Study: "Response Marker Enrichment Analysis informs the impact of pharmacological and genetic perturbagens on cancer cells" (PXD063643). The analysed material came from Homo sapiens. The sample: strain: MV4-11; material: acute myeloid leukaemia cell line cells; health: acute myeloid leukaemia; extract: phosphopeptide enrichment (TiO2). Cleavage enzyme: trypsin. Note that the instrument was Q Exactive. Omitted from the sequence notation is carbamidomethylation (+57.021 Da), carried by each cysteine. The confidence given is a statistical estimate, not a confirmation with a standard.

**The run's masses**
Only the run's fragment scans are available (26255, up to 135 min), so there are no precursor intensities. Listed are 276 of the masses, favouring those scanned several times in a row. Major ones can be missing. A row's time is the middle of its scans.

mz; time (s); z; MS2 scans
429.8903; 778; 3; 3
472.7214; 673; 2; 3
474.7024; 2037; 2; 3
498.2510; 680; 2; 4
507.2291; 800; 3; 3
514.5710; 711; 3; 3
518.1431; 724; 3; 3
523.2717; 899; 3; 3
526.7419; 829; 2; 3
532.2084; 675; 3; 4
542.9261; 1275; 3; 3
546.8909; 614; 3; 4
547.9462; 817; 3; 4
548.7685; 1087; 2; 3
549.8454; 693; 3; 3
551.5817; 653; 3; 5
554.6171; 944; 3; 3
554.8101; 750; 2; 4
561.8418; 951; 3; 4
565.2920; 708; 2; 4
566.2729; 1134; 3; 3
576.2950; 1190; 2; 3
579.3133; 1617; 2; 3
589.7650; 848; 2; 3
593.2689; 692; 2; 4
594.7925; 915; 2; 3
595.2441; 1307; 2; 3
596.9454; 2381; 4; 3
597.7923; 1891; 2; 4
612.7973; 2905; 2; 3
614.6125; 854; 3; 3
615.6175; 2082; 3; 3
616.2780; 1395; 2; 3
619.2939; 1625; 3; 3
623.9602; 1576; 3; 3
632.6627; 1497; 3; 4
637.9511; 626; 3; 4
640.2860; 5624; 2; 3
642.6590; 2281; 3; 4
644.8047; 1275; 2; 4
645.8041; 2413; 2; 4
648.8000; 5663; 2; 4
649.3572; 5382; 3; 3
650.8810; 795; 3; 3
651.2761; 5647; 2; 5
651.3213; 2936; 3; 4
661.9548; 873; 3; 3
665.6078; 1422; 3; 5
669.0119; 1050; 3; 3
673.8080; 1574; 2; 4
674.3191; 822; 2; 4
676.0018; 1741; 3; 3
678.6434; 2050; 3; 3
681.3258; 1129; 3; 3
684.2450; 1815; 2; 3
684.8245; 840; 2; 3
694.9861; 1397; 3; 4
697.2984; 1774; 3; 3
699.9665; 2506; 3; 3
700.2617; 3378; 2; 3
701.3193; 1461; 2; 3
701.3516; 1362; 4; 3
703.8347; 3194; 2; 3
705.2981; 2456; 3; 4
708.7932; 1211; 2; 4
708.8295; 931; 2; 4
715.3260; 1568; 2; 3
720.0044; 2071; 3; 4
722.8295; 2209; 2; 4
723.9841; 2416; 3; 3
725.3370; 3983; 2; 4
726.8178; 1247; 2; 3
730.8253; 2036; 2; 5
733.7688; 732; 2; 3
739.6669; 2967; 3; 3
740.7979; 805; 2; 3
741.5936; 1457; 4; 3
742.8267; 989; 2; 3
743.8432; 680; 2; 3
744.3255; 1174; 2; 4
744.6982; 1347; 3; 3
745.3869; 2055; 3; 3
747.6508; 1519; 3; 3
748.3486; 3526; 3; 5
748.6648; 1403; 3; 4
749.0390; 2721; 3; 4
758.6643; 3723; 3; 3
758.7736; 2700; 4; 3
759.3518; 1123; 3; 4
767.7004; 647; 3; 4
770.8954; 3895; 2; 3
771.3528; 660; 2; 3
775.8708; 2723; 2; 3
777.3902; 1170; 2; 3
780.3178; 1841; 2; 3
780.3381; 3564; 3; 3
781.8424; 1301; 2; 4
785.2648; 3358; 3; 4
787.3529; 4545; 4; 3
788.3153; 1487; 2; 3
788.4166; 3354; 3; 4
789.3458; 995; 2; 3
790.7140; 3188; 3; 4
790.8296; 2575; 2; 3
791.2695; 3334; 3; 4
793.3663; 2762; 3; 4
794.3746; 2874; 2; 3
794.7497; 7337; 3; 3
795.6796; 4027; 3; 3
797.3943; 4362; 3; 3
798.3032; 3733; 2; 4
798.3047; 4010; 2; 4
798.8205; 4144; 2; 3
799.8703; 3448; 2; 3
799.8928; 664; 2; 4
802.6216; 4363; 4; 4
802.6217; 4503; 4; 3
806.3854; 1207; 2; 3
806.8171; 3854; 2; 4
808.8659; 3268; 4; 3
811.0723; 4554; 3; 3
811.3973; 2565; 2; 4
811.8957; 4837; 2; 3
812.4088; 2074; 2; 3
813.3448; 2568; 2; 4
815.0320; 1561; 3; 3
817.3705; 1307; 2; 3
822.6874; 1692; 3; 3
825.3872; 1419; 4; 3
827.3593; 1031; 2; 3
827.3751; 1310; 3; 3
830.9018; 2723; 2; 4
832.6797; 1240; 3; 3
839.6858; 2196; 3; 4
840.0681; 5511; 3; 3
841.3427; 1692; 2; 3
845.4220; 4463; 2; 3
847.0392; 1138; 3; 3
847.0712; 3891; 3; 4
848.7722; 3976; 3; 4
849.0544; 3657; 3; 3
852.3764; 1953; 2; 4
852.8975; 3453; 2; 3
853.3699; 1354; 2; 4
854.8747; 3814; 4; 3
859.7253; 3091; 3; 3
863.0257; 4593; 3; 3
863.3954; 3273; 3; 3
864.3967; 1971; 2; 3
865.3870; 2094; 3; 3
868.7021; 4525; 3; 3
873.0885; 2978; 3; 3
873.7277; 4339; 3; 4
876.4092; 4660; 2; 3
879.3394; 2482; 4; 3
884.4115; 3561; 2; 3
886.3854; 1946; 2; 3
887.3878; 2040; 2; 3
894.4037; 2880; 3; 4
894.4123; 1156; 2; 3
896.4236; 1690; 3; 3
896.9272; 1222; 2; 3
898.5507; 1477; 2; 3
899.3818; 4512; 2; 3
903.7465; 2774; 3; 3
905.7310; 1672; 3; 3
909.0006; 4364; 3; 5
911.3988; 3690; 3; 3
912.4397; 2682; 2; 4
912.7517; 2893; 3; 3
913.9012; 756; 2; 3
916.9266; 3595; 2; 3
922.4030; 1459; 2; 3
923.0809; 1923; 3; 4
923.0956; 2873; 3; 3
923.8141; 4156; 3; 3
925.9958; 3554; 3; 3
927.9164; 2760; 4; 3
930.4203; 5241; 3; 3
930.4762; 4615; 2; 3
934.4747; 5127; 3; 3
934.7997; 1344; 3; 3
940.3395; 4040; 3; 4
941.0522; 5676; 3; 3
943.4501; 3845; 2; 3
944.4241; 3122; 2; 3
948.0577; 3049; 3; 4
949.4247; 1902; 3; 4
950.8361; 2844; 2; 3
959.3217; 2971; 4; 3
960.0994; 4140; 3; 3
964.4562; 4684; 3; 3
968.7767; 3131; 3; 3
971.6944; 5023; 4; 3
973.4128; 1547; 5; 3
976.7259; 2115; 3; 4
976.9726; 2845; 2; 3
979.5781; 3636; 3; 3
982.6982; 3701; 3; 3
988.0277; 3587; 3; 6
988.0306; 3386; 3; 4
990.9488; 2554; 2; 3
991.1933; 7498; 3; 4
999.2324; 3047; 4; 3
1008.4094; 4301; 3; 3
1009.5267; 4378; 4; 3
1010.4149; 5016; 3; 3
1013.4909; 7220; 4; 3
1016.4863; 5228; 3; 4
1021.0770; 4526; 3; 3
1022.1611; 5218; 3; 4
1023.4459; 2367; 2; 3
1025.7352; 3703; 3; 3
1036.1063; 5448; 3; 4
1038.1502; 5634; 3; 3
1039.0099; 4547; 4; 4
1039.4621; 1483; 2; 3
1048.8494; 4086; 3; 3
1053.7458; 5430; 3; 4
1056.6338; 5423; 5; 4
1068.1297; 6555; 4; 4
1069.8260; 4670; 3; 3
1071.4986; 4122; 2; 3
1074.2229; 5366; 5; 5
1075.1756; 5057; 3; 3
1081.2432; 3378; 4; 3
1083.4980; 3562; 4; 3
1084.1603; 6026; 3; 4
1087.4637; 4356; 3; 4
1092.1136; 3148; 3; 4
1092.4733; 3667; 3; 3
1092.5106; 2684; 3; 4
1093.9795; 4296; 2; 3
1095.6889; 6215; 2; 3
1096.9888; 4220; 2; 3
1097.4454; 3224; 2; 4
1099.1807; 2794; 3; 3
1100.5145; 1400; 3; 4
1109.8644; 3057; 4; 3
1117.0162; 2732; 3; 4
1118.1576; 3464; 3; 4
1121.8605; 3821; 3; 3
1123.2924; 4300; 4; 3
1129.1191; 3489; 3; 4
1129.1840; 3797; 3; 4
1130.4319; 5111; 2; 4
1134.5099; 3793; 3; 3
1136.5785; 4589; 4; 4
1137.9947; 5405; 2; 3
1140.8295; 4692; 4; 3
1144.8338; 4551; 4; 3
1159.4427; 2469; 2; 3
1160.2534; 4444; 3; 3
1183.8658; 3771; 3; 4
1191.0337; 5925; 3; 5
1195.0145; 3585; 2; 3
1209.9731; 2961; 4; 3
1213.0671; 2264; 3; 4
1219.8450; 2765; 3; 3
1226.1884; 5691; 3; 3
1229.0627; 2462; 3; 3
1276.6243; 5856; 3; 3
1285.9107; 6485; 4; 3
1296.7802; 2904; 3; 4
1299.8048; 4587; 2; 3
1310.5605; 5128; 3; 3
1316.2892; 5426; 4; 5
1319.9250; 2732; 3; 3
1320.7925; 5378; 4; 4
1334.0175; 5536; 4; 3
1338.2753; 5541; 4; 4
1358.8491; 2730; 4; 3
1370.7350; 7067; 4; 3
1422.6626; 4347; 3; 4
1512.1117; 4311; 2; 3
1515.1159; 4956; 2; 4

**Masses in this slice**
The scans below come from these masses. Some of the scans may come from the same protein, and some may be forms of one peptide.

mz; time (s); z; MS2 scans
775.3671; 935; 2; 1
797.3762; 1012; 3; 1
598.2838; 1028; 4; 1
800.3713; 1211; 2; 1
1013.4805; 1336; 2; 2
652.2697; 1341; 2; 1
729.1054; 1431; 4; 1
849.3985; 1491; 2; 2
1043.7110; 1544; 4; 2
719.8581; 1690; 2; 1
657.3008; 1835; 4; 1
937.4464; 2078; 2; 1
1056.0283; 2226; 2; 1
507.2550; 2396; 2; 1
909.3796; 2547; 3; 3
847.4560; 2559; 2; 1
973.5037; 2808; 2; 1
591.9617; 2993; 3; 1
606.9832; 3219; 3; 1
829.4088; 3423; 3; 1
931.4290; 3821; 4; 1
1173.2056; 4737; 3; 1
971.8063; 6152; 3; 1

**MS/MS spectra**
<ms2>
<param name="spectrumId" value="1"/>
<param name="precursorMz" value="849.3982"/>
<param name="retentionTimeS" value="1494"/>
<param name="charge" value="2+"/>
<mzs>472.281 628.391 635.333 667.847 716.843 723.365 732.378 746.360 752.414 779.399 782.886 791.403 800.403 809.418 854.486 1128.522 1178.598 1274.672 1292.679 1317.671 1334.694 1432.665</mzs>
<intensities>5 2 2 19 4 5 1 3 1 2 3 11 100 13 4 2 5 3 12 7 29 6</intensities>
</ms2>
Interpreted peaks: y5 at 628.39, y7 +PE at 854.49, y11 at 1432.67, y11(2+) at 716.84, y11-H3PO4 at 1334.69, y11-H3PO4(2+) at 667.85
Proposed sequence: HQPWQS(ph)PERPLSR
Est. probability: 90%
Protein: Zinc phosphodiesterase ELAC protein 2 (ELAC2, Q9BQ52)

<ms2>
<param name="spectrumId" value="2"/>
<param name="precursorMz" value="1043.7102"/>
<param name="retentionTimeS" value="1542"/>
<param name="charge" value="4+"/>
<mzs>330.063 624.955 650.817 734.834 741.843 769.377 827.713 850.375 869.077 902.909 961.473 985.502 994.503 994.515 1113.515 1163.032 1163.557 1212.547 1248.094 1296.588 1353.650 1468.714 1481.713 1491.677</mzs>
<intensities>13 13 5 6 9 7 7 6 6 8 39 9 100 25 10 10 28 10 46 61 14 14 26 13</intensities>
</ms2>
Interpreted peaks: y9 at 961.47, y11 +TT at 1163.56, y12(2+) +H at 650.82, y14 +PA at 1468.71, y23(2+) at 1212.55, y25(2+) +PA at 1296.59, y15-H3PO4(2+) at 769.38, b12-H3PO4 at 1353.65, b13-H3PO4 at 1481.71
Proposed sequence: TQS(ph)EESRPQSLQQPATSTTETPAS(ph)PAHTTPQTQSTSGR with an M+1 precursor
Est. probability: 10%
Runners-up: T(ph)QSEESRPQSLQQPATSTTETPAS(ph)PAHTTPQTQSTSGR with an M+1 precursor, probability 10%; TQSEESRPQS(ph)LQQPATSTTETPAS(ph)PAHTTPQTQSTSGR with an M+1 precursor, probability 10%; TQSEES(ph)RPQSLQQPATSTTETPAS(ph)PAHTTPQTQSTSGR with an M+1 precursor, probability 10%
Protein: Cyclic AMP-dependent transcription factor ATF-2 (ATF2, P15336), if the peptide is right

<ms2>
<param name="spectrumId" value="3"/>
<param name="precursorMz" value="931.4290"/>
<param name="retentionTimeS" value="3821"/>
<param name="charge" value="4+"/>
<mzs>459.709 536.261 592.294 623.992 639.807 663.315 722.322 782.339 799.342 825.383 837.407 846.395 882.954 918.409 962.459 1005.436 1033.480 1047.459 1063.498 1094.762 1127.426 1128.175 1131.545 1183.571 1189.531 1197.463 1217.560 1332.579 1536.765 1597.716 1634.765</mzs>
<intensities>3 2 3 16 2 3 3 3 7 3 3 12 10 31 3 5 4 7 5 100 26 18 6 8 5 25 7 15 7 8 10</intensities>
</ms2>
Interpreted peaks: y7 at 918.41, y7(2+) at 459.71, y8 +E at 1047.46, y10 +GL at 1217.56, y11 +D at 1332.58, y13 +HQ at 1597.72, y13(2+) at 799.34, b20(2+) at 1131.55, y12-NH3(2+) at 722.32
Proposed sequence: QNVPPWGSGVELTHLGS(ph)WVHQDGLEPCQEQTR with an M+1 precursor
Est. probability: 25%
Runners-up: QNVPPWGS(ph)GVELTHLGSWVHQDGLEPCQEQTR with an M+1 precursor, probability 20%; QNVPPWGSGVELT(ph)HLGSWVHQDGLEPCQEQTR with an M+1 precursor, probability 10%
Protein: PH and SEC7 domain-containing protein 4 (PSD4, Q8NDX1), if the peptide is right

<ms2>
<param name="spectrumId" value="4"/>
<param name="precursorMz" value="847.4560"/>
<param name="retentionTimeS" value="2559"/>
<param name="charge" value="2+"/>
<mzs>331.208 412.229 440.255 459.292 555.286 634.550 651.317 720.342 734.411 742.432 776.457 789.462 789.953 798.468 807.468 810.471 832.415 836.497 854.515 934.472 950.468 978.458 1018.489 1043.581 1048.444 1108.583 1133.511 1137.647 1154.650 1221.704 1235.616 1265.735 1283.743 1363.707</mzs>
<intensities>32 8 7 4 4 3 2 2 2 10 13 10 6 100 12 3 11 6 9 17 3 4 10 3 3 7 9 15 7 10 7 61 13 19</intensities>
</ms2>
Interpreted peaks: y4 at 459.29, y6 +PW at 742.43, y9 +SLT at 1043.58, b5 at 651.32, b10 at 1235.62, b11 +K at 1363.71, b4-H3PO4 at 440.26, b6-H2O at 720.34, b8-H3PO4 at 854.52, b8-H2O at 934.47, b10-H3PO4 at 1137.65, b11-H3PO4 at 1265.74, p-H3PO4(2+) at 798.47
Proposed sequence: RTS(ph)IISLTPWKPSK
Est. probability: 60%
Runners-up: RT(ph)SIISLTPWKPSK, probability 30%
Protein: Protein EVI2B (EVI2B, P34910)

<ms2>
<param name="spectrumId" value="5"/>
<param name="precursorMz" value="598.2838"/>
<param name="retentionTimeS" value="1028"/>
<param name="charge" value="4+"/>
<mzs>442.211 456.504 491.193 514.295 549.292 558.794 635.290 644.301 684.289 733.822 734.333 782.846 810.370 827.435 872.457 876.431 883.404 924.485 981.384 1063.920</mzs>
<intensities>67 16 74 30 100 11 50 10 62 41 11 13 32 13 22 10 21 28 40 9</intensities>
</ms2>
Interpreted peaks: y5 at 514.30, y8 +GQQ at 827.44, y9 +P at 924.49, y17(2+) at 872.46, b11(2+) at 684.29, b12(2+) +V at 733.82, b11-H3PO4(2+) at 635.29
Proposed sequence: RRS(ph)S(ph)PSARPPDVPGQQPQAAK
Est. probability: 65%
Runners-up: RRSS(ph)PS(ph)ARPPDVPGQQPQAAK, probability 20%
Protein: E3 ubiquitin-protein ligase ZFP91 (ZFP91, Q96JP5)

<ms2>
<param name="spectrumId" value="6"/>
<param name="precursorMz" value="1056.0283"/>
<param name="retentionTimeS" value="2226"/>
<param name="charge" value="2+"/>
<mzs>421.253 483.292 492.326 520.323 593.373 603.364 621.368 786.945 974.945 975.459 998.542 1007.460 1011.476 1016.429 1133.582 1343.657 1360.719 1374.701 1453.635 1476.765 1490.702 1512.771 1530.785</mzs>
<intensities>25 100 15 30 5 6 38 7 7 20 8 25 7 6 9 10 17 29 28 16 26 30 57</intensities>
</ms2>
Interpreted peaks: y5 at 483.29, y14 at 1490.70, b4 at 421.25, b5 +V at 520.32, b6 +T at 621.37, b11 at 1133.58, b13 +QV at 1360.72, b6-H2O at 603.36, b15-H3PO4 at 1530.79, a5 at 492.33, a6 at 593.37
Proposed sequence: LGLHVTPSNVDQVST(ph)PPAAK
Est. probability: 85%
Protein: Bromodomain adjacent to zinc finger domain protein 1A (BAZ1A, Q9NRL2)

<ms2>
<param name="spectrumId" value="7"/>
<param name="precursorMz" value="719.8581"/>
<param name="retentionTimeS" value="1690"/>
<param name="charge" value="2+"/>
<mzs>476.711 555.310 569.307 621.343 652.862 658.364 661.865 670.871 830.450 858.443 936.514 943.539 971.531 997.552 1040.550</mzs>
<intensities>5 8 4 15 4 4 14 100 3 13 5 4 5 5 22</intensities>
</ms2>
Interpreted peaks: none made
Proposed sequence: no reliable match

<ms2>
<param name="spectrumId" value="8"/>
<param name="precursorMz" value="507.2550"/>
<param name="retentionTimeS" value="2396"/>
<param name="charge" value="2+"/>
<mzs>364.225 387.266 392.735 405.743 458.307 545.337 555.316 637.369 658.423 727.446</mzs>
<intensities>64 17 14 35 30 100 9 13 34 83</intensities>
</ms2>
Interpreted peaks: y3 +LVR at 387.27, y4 +A at 458.31, y5 +S at 545.34, y6 +L at 658.42, y7-H3PO4 at 727.45, y7-H3PO4(2+) at 364.23
Proposed sequence: STS(ph)LSALVR
Est. probability: 95%
Protein: DENN domain-containing protein 4C (DENND4C, Q5VZ89)

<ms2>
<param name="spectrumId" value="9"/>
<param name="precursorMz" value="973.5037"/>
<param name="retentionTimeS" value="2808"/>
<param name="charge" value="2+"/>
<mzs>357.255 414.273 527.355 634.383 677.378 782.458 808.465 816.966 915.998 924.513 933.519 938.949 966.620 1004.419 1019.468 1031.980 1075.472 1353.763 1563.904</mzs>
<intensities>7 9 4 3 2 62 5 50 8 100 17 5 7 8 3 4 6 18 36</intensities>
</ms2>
Interpreted peaks: y3 +PLK at 357.26, y4 +G at 414.27, y5 +L at 527.36, y9 at 966.62, y12 +NCI at 1353.76, y12(2+) at 677.38, y14 +PI at 1563.90, y14(2+) at 782.46, y15-H3PO4(2+) at 816.97, p-H3PO4(2+) at 924.51
Proposed sequence: SQS(ph)PINCIRPSVLGPLK
Est. probability: 90%
Protein: PPP2R1A-PPP2R2A-interacting phosphatase regulator 1 (PABIR1, Q96E09)

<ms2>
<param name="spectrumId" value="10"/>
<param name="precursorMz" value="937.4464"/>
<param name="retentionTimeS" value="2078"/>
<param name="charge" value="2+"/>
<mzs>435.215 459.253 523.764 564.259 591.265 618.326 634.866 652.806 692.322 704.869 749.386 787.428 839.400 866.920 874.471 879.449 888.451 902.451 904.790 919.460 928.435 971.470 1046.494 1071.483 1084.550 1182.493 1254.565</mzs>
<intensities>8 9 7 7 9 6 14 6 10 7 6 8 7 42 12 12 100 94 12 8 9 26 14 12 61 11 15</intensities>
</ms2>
Interpreted peaks: y5 at 591.27, y6 +T at 692.32, y8 +PL at 902.45, b4 at 435.22, b5 +E at 564.26, y9-H3PO4 at 971.47, y10-H3PO4 at 1084.55, b7-H2O at 787.43, b8-H3PO4 at 874.47, p-H3PO4(2+) at 888.45, p-H2O(2+) at 928.44
Proposed sequence: VTYAEKLS(ph)PLTGQACR
Est. probability: 90%
Protein: A-kinase anchor protein 11 (AKAP11, Q9UKA4)

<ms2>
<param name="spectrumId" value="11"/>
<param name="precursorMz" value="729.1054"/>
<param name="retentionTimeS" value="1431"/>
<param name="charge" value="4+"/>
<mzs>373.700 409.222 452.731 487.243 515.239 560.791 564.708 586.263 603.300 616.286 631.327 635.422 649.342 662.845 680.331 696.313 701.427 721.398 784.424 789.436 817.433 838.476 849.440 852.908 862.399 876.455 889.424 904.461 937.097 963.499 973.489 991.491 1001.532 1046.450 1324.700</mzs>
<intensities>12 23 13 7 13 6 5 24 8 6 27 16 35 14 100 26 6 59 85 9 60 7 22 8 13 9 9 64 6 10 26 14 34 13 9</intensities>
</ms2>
Interpreted peaks: y7 at 701.43, y8 +H at 838.48, y13(2+) at 721.40, b7 at 649.34, b8(2+) +P at 373.70, b9 +A at 817.43, b9(2+) at 409.22, b10 +S at 904.46, b10(2+) at 452.73, b11 +S at 991.49, y15-H3PO4(2+) at 784.42, y16-NH3(2+) at 889.42, b7-H2O at 631.33, b11-H2O at 973.49, b11-H2O(2+) at 487.24, b13-NH3(2+) at 616.29, a9 at 789.44, a11 at 963.50
Proposed sequence: GPGPRPSPASSQEGS(ph)PQLQHHSSGILPK
Est. probability: 90%
Protein: PH and SEC7 domain-containing protein 4 (PSD4, Q8NDX1)

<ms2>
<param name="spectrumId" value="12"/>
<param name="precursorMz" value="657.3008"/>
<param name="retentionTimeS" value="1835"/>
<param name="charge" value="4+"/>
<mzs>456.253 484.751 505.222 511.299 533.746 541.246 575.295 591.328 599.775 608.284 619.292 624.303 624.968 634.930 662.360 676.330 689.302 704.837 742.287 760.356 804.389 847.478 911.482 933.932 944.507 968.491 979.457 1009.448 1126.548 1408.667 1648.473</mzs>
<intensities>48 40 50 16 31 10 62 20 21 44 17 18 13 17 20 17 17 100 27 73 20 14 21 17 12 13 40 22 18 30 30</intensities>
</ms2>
Interpreted peaks: y8 at 979.46, y9 +F at 1126.55, y11(2+) +PQ at 676.33, y12 +G at 1408.67, y12(2+) at 704.84, y14(2+) +AQ at 804.39, y17(2+) +GSD at 933.93, b7 at 689.30, y10-NH3(2+) at 619.29, y13-NH3(2+) at 760.36, b7-H3PO4 at 591.33, b8-H3PO4 at 662.36
Proposed sequence: KAPAS(ph)PGAGSDAQGPQFGWDHSLHK
Est. probability: 90%
Protein: DDB1- and CUL4-associated factor 12 (DCAF12, Q5T6F0)

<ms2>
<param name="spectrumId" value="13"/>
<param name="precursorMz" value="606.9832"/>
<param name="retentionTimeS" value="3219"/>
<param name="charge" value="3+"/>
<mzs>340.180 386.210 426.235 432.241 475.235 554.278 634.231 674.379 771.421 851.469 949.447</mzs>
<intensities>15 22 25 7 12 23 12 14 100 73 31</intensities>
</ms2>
Interpreted peaks: y4 at 432.24, y6 +EL at 674.38, y7 +P at 771.42, y7(2+) at 386.21, b8 at 949.45, b8(2+) at 475.24, b8-H3PO4 at 851.47, b8-H3PO4(2+) at 426.24, int. PELVD at 554.28
Proposed sequence: VGRLS(ph)LQDVPELVDAK
Est. probability: 90%
Protein: Refilin-B (RFLNB, Q8N5W9)

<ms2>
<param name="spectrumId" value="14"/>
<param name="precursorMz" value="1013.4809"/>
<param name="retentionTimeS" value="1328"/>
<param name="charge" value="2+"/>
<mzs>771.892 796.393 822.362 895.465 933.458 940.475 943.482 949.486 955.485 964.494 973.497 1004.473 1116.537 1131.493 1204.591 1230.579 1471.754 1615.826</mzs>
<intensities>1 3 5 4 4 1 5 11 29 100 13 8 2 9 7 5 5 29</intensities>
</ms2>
Interpreted peaks: y8 at 796.39, y9 +V at 895.47, y12 +PPD at 1204.59, y16 at 1615.83, b7 at 822.36, b10 +PPD at 1131.49, b11 +V at 1230.58, b15-H3PO4(2+) at 771.89, p-H3PO4(2+) at 964.49, p-H2O(2+) at 1004.47
Proposed sequence: RSS(ph)PSARPPDVPGQQPQAA
Est. probability: 75%
Runners-up: RS(ph)SPSARPPDVPGQQPQAA, probability 10%
Protein: E3 ubiquitin-protein ligase ZFP91 (ZFP91, Q96JP5)

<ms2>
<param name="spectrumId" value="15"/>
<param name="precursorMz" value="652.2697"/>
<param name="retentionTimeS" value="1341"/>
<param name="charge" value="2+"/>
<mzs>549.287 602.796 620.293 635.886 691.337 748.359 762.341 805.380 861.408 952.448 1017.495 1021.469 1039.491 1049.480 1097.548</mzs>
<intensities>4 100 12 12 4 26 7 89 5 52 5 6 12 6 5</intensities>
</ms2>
Interpreted peaks: y7 at 691.34, y8 +G at 748.36, y9 +G at 805.38, y10 +F at 952.45, y11-H2O at 1021.47
Proposed sequence: S(ph)PSFGGASEASAR
Est. probability: 95%
Protein: Trafficking protein particle complex subunit 12 (TRAPPC12, Q8WVT3)

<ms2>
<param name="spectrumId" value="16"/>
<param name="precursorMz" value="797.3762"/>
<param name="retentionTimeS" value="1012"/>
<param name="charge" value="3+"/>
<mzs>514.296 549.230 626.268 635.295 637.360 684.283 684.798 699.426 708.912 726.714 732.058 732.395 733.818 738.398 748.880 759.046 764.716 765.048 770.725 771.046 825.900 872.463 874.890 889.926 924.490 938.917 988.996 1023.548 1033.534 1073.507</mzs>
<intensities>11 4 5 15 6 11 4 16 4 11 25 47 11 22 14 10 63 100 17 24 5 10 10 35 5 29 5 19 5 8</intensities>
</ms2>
Interpreted peaks: y5 at 514.30, y9 at 924.49, y10 +V at 1023.55, y17(2+) at 872.46, b11(2+) at 684.28, b12(2+) +V at 733.82, b15(2+) +PGQ at 874.89, b16(2+) +Q at 938.92, b4-H3PO4 at 549.23, b11-H3PO4(2+) at 635.30, b15-H3PO4(2+) at 825.90, b16-H3PO4(2+) at 889.93, b20-H3PO4(2+) at 1073.51, p-H3PO4(3+) at 764.72, p-H3PO4(3+) iso1 at 765.05
Proposed sequence: RRS(ph)S(ph)PSARPPDVPGQQPQAAK
Est. probability: 70%
Runners-up: RRSS(ph)PS(ph)ARPPDVPGQQPQAAK, probability 15%
Protein: E3 ubiquitin-protein ligase ZFP91 (ZFP91, Q96JP5)

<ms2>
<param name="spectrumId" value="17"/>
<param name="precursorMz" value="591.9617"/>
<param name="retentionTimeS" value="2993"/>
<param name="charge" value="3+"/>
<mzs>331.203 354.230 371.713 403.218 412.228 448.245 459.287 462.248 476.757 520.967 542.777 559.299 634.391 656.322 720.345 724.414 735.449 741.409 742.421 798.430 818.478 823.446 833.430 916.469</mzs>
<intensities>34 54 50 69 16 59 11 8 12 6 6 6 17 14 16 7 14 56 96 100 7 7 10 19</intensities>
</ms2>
Interpreted peaks: y3 +PSK at 331.20, y4 +K at 459.29, y6 +PW at 742.42, y6(2+) at 371.71, y6-H2O at 724.41, b6-H3PO4 at 720.35, b7-H3PO4 at 833.43, p-H3PO4(3+) at 559.30
Proposed sequence: RTS(ph)IIS(ph)LTPWKPSK
Est. probability: 35%
Runners-up: RT(ph)SIIS(ph)LTPWKPSK, probability 20%; RTS(ph)IISLT(ph)PWKPSK, probability 15%; RT(ph)SIISLT(ph)PWKPSK, probability 10%
Protein: Protein EVI2B (EVI2B, P34910), if the peptide is right

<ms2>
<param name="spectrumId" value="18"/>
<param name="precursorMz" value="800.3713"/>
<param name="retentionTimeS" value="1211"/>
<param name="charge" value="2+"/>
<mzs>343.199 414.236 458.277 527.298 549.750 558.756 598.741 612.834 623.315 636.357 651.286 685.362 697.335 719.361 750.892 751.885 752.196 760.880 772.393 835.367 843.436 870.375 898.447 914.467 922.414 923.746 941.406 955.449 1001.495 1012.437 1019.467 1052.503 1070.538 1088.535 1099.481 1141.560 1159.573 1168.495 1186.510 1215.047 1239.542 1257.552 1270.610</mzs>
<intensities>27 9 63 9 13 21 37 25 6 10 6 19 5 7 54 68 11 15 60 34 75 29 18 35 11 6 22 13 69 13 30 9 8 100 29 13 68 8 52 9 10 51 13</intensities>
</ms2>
Interpreted peaks: y4 at 458.28, y8 at 870.38, y9 +A at 941.41, y10 +A at 1012.44, y11 +S at 1099.48, y12 +S at 1186.51, y13 +A at 1257.55, b3 +TLQ at 343.20, b4 +A at 414.24, b13 at 1239.54, y5-H3PO4 at 527.30, y7-H3PO4 at 685.36, y8-H3PO4 at 772.39, y9-H3PO4 at 843.44, y10-H3PO4 at 914.47, y11-H3PO4 at 1001.50, y12-H3PO4 at 1088.54, y12-H2O at 1168.50, y13-H3PO4 at 1159.57, b13-H3PO4 at 1141.56
Proposed sequence: TLQASSAASSAS(ph)PVSR
Est. probability: 90%
Runners-up: TLQASSAASS(ph)ASPVSR, probability 5%
Protein: DNA repair protein XRCC1 (XRCC1, P18887)

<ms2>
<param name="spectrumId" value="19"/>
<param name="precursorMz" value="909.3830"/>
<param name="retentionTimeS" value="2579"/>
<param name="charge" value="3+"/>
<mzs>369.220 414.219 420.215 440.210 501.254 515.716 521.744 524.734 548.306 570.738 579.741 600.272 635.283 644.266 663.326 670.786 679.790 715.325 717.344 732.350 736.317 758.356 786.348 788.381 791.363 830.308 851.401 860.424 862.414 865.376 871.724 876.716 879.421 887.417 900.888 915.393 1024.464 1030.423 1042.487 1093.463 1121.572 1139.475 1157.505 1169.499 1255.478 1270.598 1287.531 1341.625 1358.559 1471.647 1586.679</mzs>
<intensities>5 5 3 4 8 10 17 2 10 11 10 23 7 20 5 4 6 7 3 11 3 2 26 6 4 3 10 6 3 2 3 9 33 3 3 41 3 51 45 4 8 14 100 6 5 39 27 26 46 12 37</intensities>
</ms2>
Interpreted peaks: y4 at 420.22, y5 +K at 548.31, y6 +D at 663.33, y9(2+) +YFS(ph) at 570.74, y10 +D at 1255.48, b6 at 600.27, b7 +W at 786.35, b8 +E at 915.39, b9 +D at 1030.42, b9(2+) at 515.72, b10(2+) +Q at 579.74, b11 +E at 1287.53, b11(2+) at 644.27, b12 +A at 1358.56, b12(2+) at 679.79, b13 +L at 1471.65, b13(2+) at 736.32, b14 +D at 1586.68, y7-H3PO4 at 732.35, y8-H3PO4 at 879.42, y8-H3PO4(2+) at 440.21, y9-H3PO4 at 1042.49, y9-H3PO4(2+) at 521.74, y10-H3PO4 at 1157.51, y11-H3PO4 at 1270.60, y12-H3PO4 at 1341.63, b12-H2O(2+) at 670.79, b20-H3PO4(2+) at 1169.50, a7 at 758.36, p-H3PO4(3+) at 876.72
Proposed sequence: GRAEGEWEDQEALDYFS(ph)DKESGK
Est. probability: 99%
Protein: Bcl-2-associated transcription factor 1 (BCLAF1, Q9NYF8)

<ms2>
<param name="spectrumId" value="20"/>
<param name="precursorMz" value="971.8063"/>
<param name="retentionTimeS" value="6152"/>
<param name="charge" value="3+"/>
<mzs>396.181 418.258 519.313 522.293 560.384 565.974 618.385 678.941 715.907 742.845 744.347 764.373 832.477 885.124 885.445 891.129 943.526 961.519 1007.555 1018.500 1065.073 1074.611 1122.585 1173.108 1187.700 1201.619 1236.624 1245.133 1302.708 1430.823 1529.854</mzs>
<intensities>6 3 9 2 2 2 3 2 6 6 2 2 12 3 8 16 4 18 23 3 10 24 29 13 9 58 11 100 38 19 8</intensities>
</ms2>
Interpreted peaks: y5 at 519.31, y6 +V at 618.39, y8 +DV at 832.48, y9 +E at 961.52, y10 +L at 1074.61, y11 +I at 1187.70, y12 +D at 1302.71, y13 +K at 1430.82, y13(2+) at 715.91, y17(2+) at 943.53, y19(2+) +GA at 1007.56, y20(2+) +D at 1065.07, y21(2+) +D at 1122.59, y22(2+) +T at 1173.11, y23(2+) +G at 1201.62, y24(2+) +S at 1245.13, y24-NH3(2+) at 1236.62
Proposed sequence: GS(ph)SLSGTDDGAQEVVKDILEDVVTSAIK
Est. probability: 65%
Runners-up: GSS(ph)LSGTDDGAQEVVKDILEDVVTSAIK, probability 35%
Protein: Brefeldin A-inhibited guanine nucleotide-exchange protein 2 (ARFGEF2, Q9Y6D5)

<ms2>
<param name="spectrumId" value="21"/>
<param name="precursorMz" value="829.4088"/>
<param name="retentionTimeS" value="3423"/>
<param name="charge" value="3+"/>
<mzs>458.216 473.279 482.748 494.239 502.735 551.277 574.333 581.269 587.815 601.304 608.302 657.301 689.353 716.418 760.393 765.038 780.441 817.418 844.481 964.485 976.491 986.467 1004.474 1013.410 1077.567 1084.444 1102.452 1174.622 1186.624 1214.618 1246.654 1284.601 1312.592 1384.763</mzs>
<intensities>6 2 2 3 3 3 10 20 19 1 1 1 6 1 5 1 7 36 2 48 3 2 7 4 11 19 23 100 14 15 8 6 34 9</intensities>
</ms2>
Interpreted peaks: y4 at 473.28, y5 +T at 574.33, y6 +D at 689.35, y7 +A at 760.39, y8 +G at 817.42, y9 +F at 964.49, y9(2+) at 482.75, y10 +L at 1077.57, y11 +P at 1174.62, y11(2+) at 587.82, y13 +PI at 1384.76, b10 at 1102.45, b12 +PI at 1312.59, b4-H2O at 494.24, b5-H3PO4 at 581.27, b9-H2O at 1013.41, b10-H3PO4 at 1004.47, b10-H2O at 1084.44, b10-H3PO4(2+) at 502.74, b11-H3PO4(2+) at 551.28, b12-H3PO4 at 1214.62, a12 at 1284.60
Proposed sequence: REPES(ph)PPASAPIPLFGADTIGQR
Est. probability: 98%
Protein: Tetratricopeptide repeat protein 28 (TTC28, Q96AY4)

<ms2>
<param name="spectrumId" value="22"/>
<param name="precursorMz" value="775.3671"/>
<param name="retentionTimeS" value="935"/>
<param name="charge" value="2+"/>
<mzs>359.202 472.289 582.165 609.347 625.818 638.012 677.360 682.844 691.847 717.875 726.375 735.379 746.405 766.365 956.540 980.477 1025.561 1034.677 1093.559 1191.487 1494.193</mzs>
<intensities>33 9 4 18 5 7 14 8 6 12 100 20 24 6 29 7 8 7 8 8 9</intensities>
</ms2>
Interpreted peaks: y3 +PSR at 359.20, y4 +I at 472.29, y5 +H at 609.35, y6 +H at 746.41, y8 +PI at 956.54, y9-H3PO4 at 1025.56, b9-H3PO4 at 980.48, b10-H3PO4 at 1093.56, p-H3PO4(2+) at 726.38, p-H2O(2+) at 766.37
Proposed sequence: PSQNS(ph)PIHHIPSR
Est. probability: 85%
Runners-up: PS(ph)QNSPIHHIPSR, probability 10%
Protein: Bcl-2-associated transcription factor 1 (BCLAF1, Q9NYF8)

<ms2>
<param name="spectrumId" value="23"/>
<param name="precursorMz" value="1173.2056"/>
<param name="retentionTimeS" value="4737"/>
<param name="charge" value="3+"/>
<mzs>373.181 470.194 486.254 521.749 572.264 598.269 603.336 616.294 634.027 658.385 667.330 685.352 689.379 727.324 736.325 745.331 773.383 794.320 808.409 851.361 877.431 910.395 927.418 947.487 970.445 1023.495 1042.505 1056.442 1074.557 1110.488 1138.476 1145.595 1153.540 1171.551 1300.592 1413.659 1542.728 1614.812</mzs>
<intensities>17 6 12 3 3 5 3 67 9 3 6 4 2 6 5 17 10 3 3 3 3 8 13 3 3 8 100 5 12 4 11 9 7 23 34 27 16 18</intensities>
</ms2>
Interpreted peaks: none made
Proposed sequence: not identified

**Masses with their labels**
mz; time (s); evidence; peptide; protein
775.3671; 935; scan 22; PSQNS(ph)PIHHIPSR (site uncertain); BCLAF1
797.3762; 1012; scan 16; RRS(ph)S(ph)PSARPPDVPGQQPQAAK (site uncertain); ZFP91
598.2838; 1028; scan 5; RRS(ph)S(ph)PSARPPDVPGQQPQAAK (site uncertain); ZFP91
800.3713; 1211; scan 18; TLQASSAASSAS(ph)PVSR (site uncertain); XRCC1
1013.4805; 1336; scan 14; RSS(ph)PSARPPDVPGQQPQAA (site uncertain); ZFP91
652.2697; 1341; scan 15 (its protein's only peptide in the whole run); S(ph)PSFGGASEASAR; TRAPPC12 (rests on one peptide)
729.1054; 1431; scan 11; GPGPRPSPASSQEGS(ph)PQLQHHSSGILPK; PSD4
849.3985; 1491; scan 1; HQPWQS(ph)PERPLSR; ELAC2
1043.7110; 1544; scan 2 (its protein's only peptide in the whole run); TQS(ph)EESRPQSLQQPATSTTETPAS(ph)PAHTTPQTQSTSGR with an M+1 precursor (only a guess); ATF2, if the peptide is right (rests on one peptide)
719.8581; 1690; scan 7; unassigned; -
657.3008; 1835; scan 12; KAPAS(ph)PGAGSDAQGPQFGWDHSLHK; DCAF12
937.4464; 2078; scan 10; VTYAEKLS(ph)PLTGQACR; AKAP11
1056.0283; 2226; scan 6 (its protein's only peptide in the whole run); LGLHVTPSNVDQVST(ph)PPAAK; BAZ1A (rests on one peptide)
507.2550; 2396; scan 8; STS(ph)LSALVR; DENND4C
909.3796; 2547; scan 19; GRAEGEWEDQEALDYFS(ph)DKESGK; BCLAF1
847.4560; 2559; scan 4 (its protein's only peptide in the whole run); RTS(ph)IISLTPWKPSK (site uncertain); EVI2B (rests on one peptide)
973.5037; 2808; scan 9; SQS(ph)PINCIRPSVLGPLK; PABIR1
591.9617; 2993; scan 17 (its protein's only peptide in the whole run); RTS(ph)IIS(ph)LTPWKPSK (only a guess); EVI2B, if the peptide is right (rests on one peptide)
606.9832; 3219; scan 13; VGRLS(ph)LQDVPELVDAK; RFLNB
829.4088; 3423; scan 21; REPES(ph)PPASAPIPLFGADTIGQR; TTC28
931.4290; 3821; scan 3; QNVPPWGSGVELTHLGS(ph)WVHQDGLEPCQEQTR with an M+1 precursor (only a guess); PSD4, if the peptide is right
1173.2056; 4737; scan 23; unassigned; -
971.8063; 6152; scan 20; GS(ph)SLSGTDDGAQEVVKDILEDVVTSAIK (site uncertain); ARFGEF2

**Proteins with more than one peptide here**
- Scans 5, 14 and 16: 2 peptides of E3 ubiquitin-protein ligase ZFP91 (ZFP91, Q96JP5). These scans cover residues 80-100 of its 570 residues.
- Scans 19 and 22: 2 peptides of Bcl-2-associated transcription factor 1 (BCLAF1, Q9NYF8). These scans cover residues 286-298 and 369-391 of its 920 residues.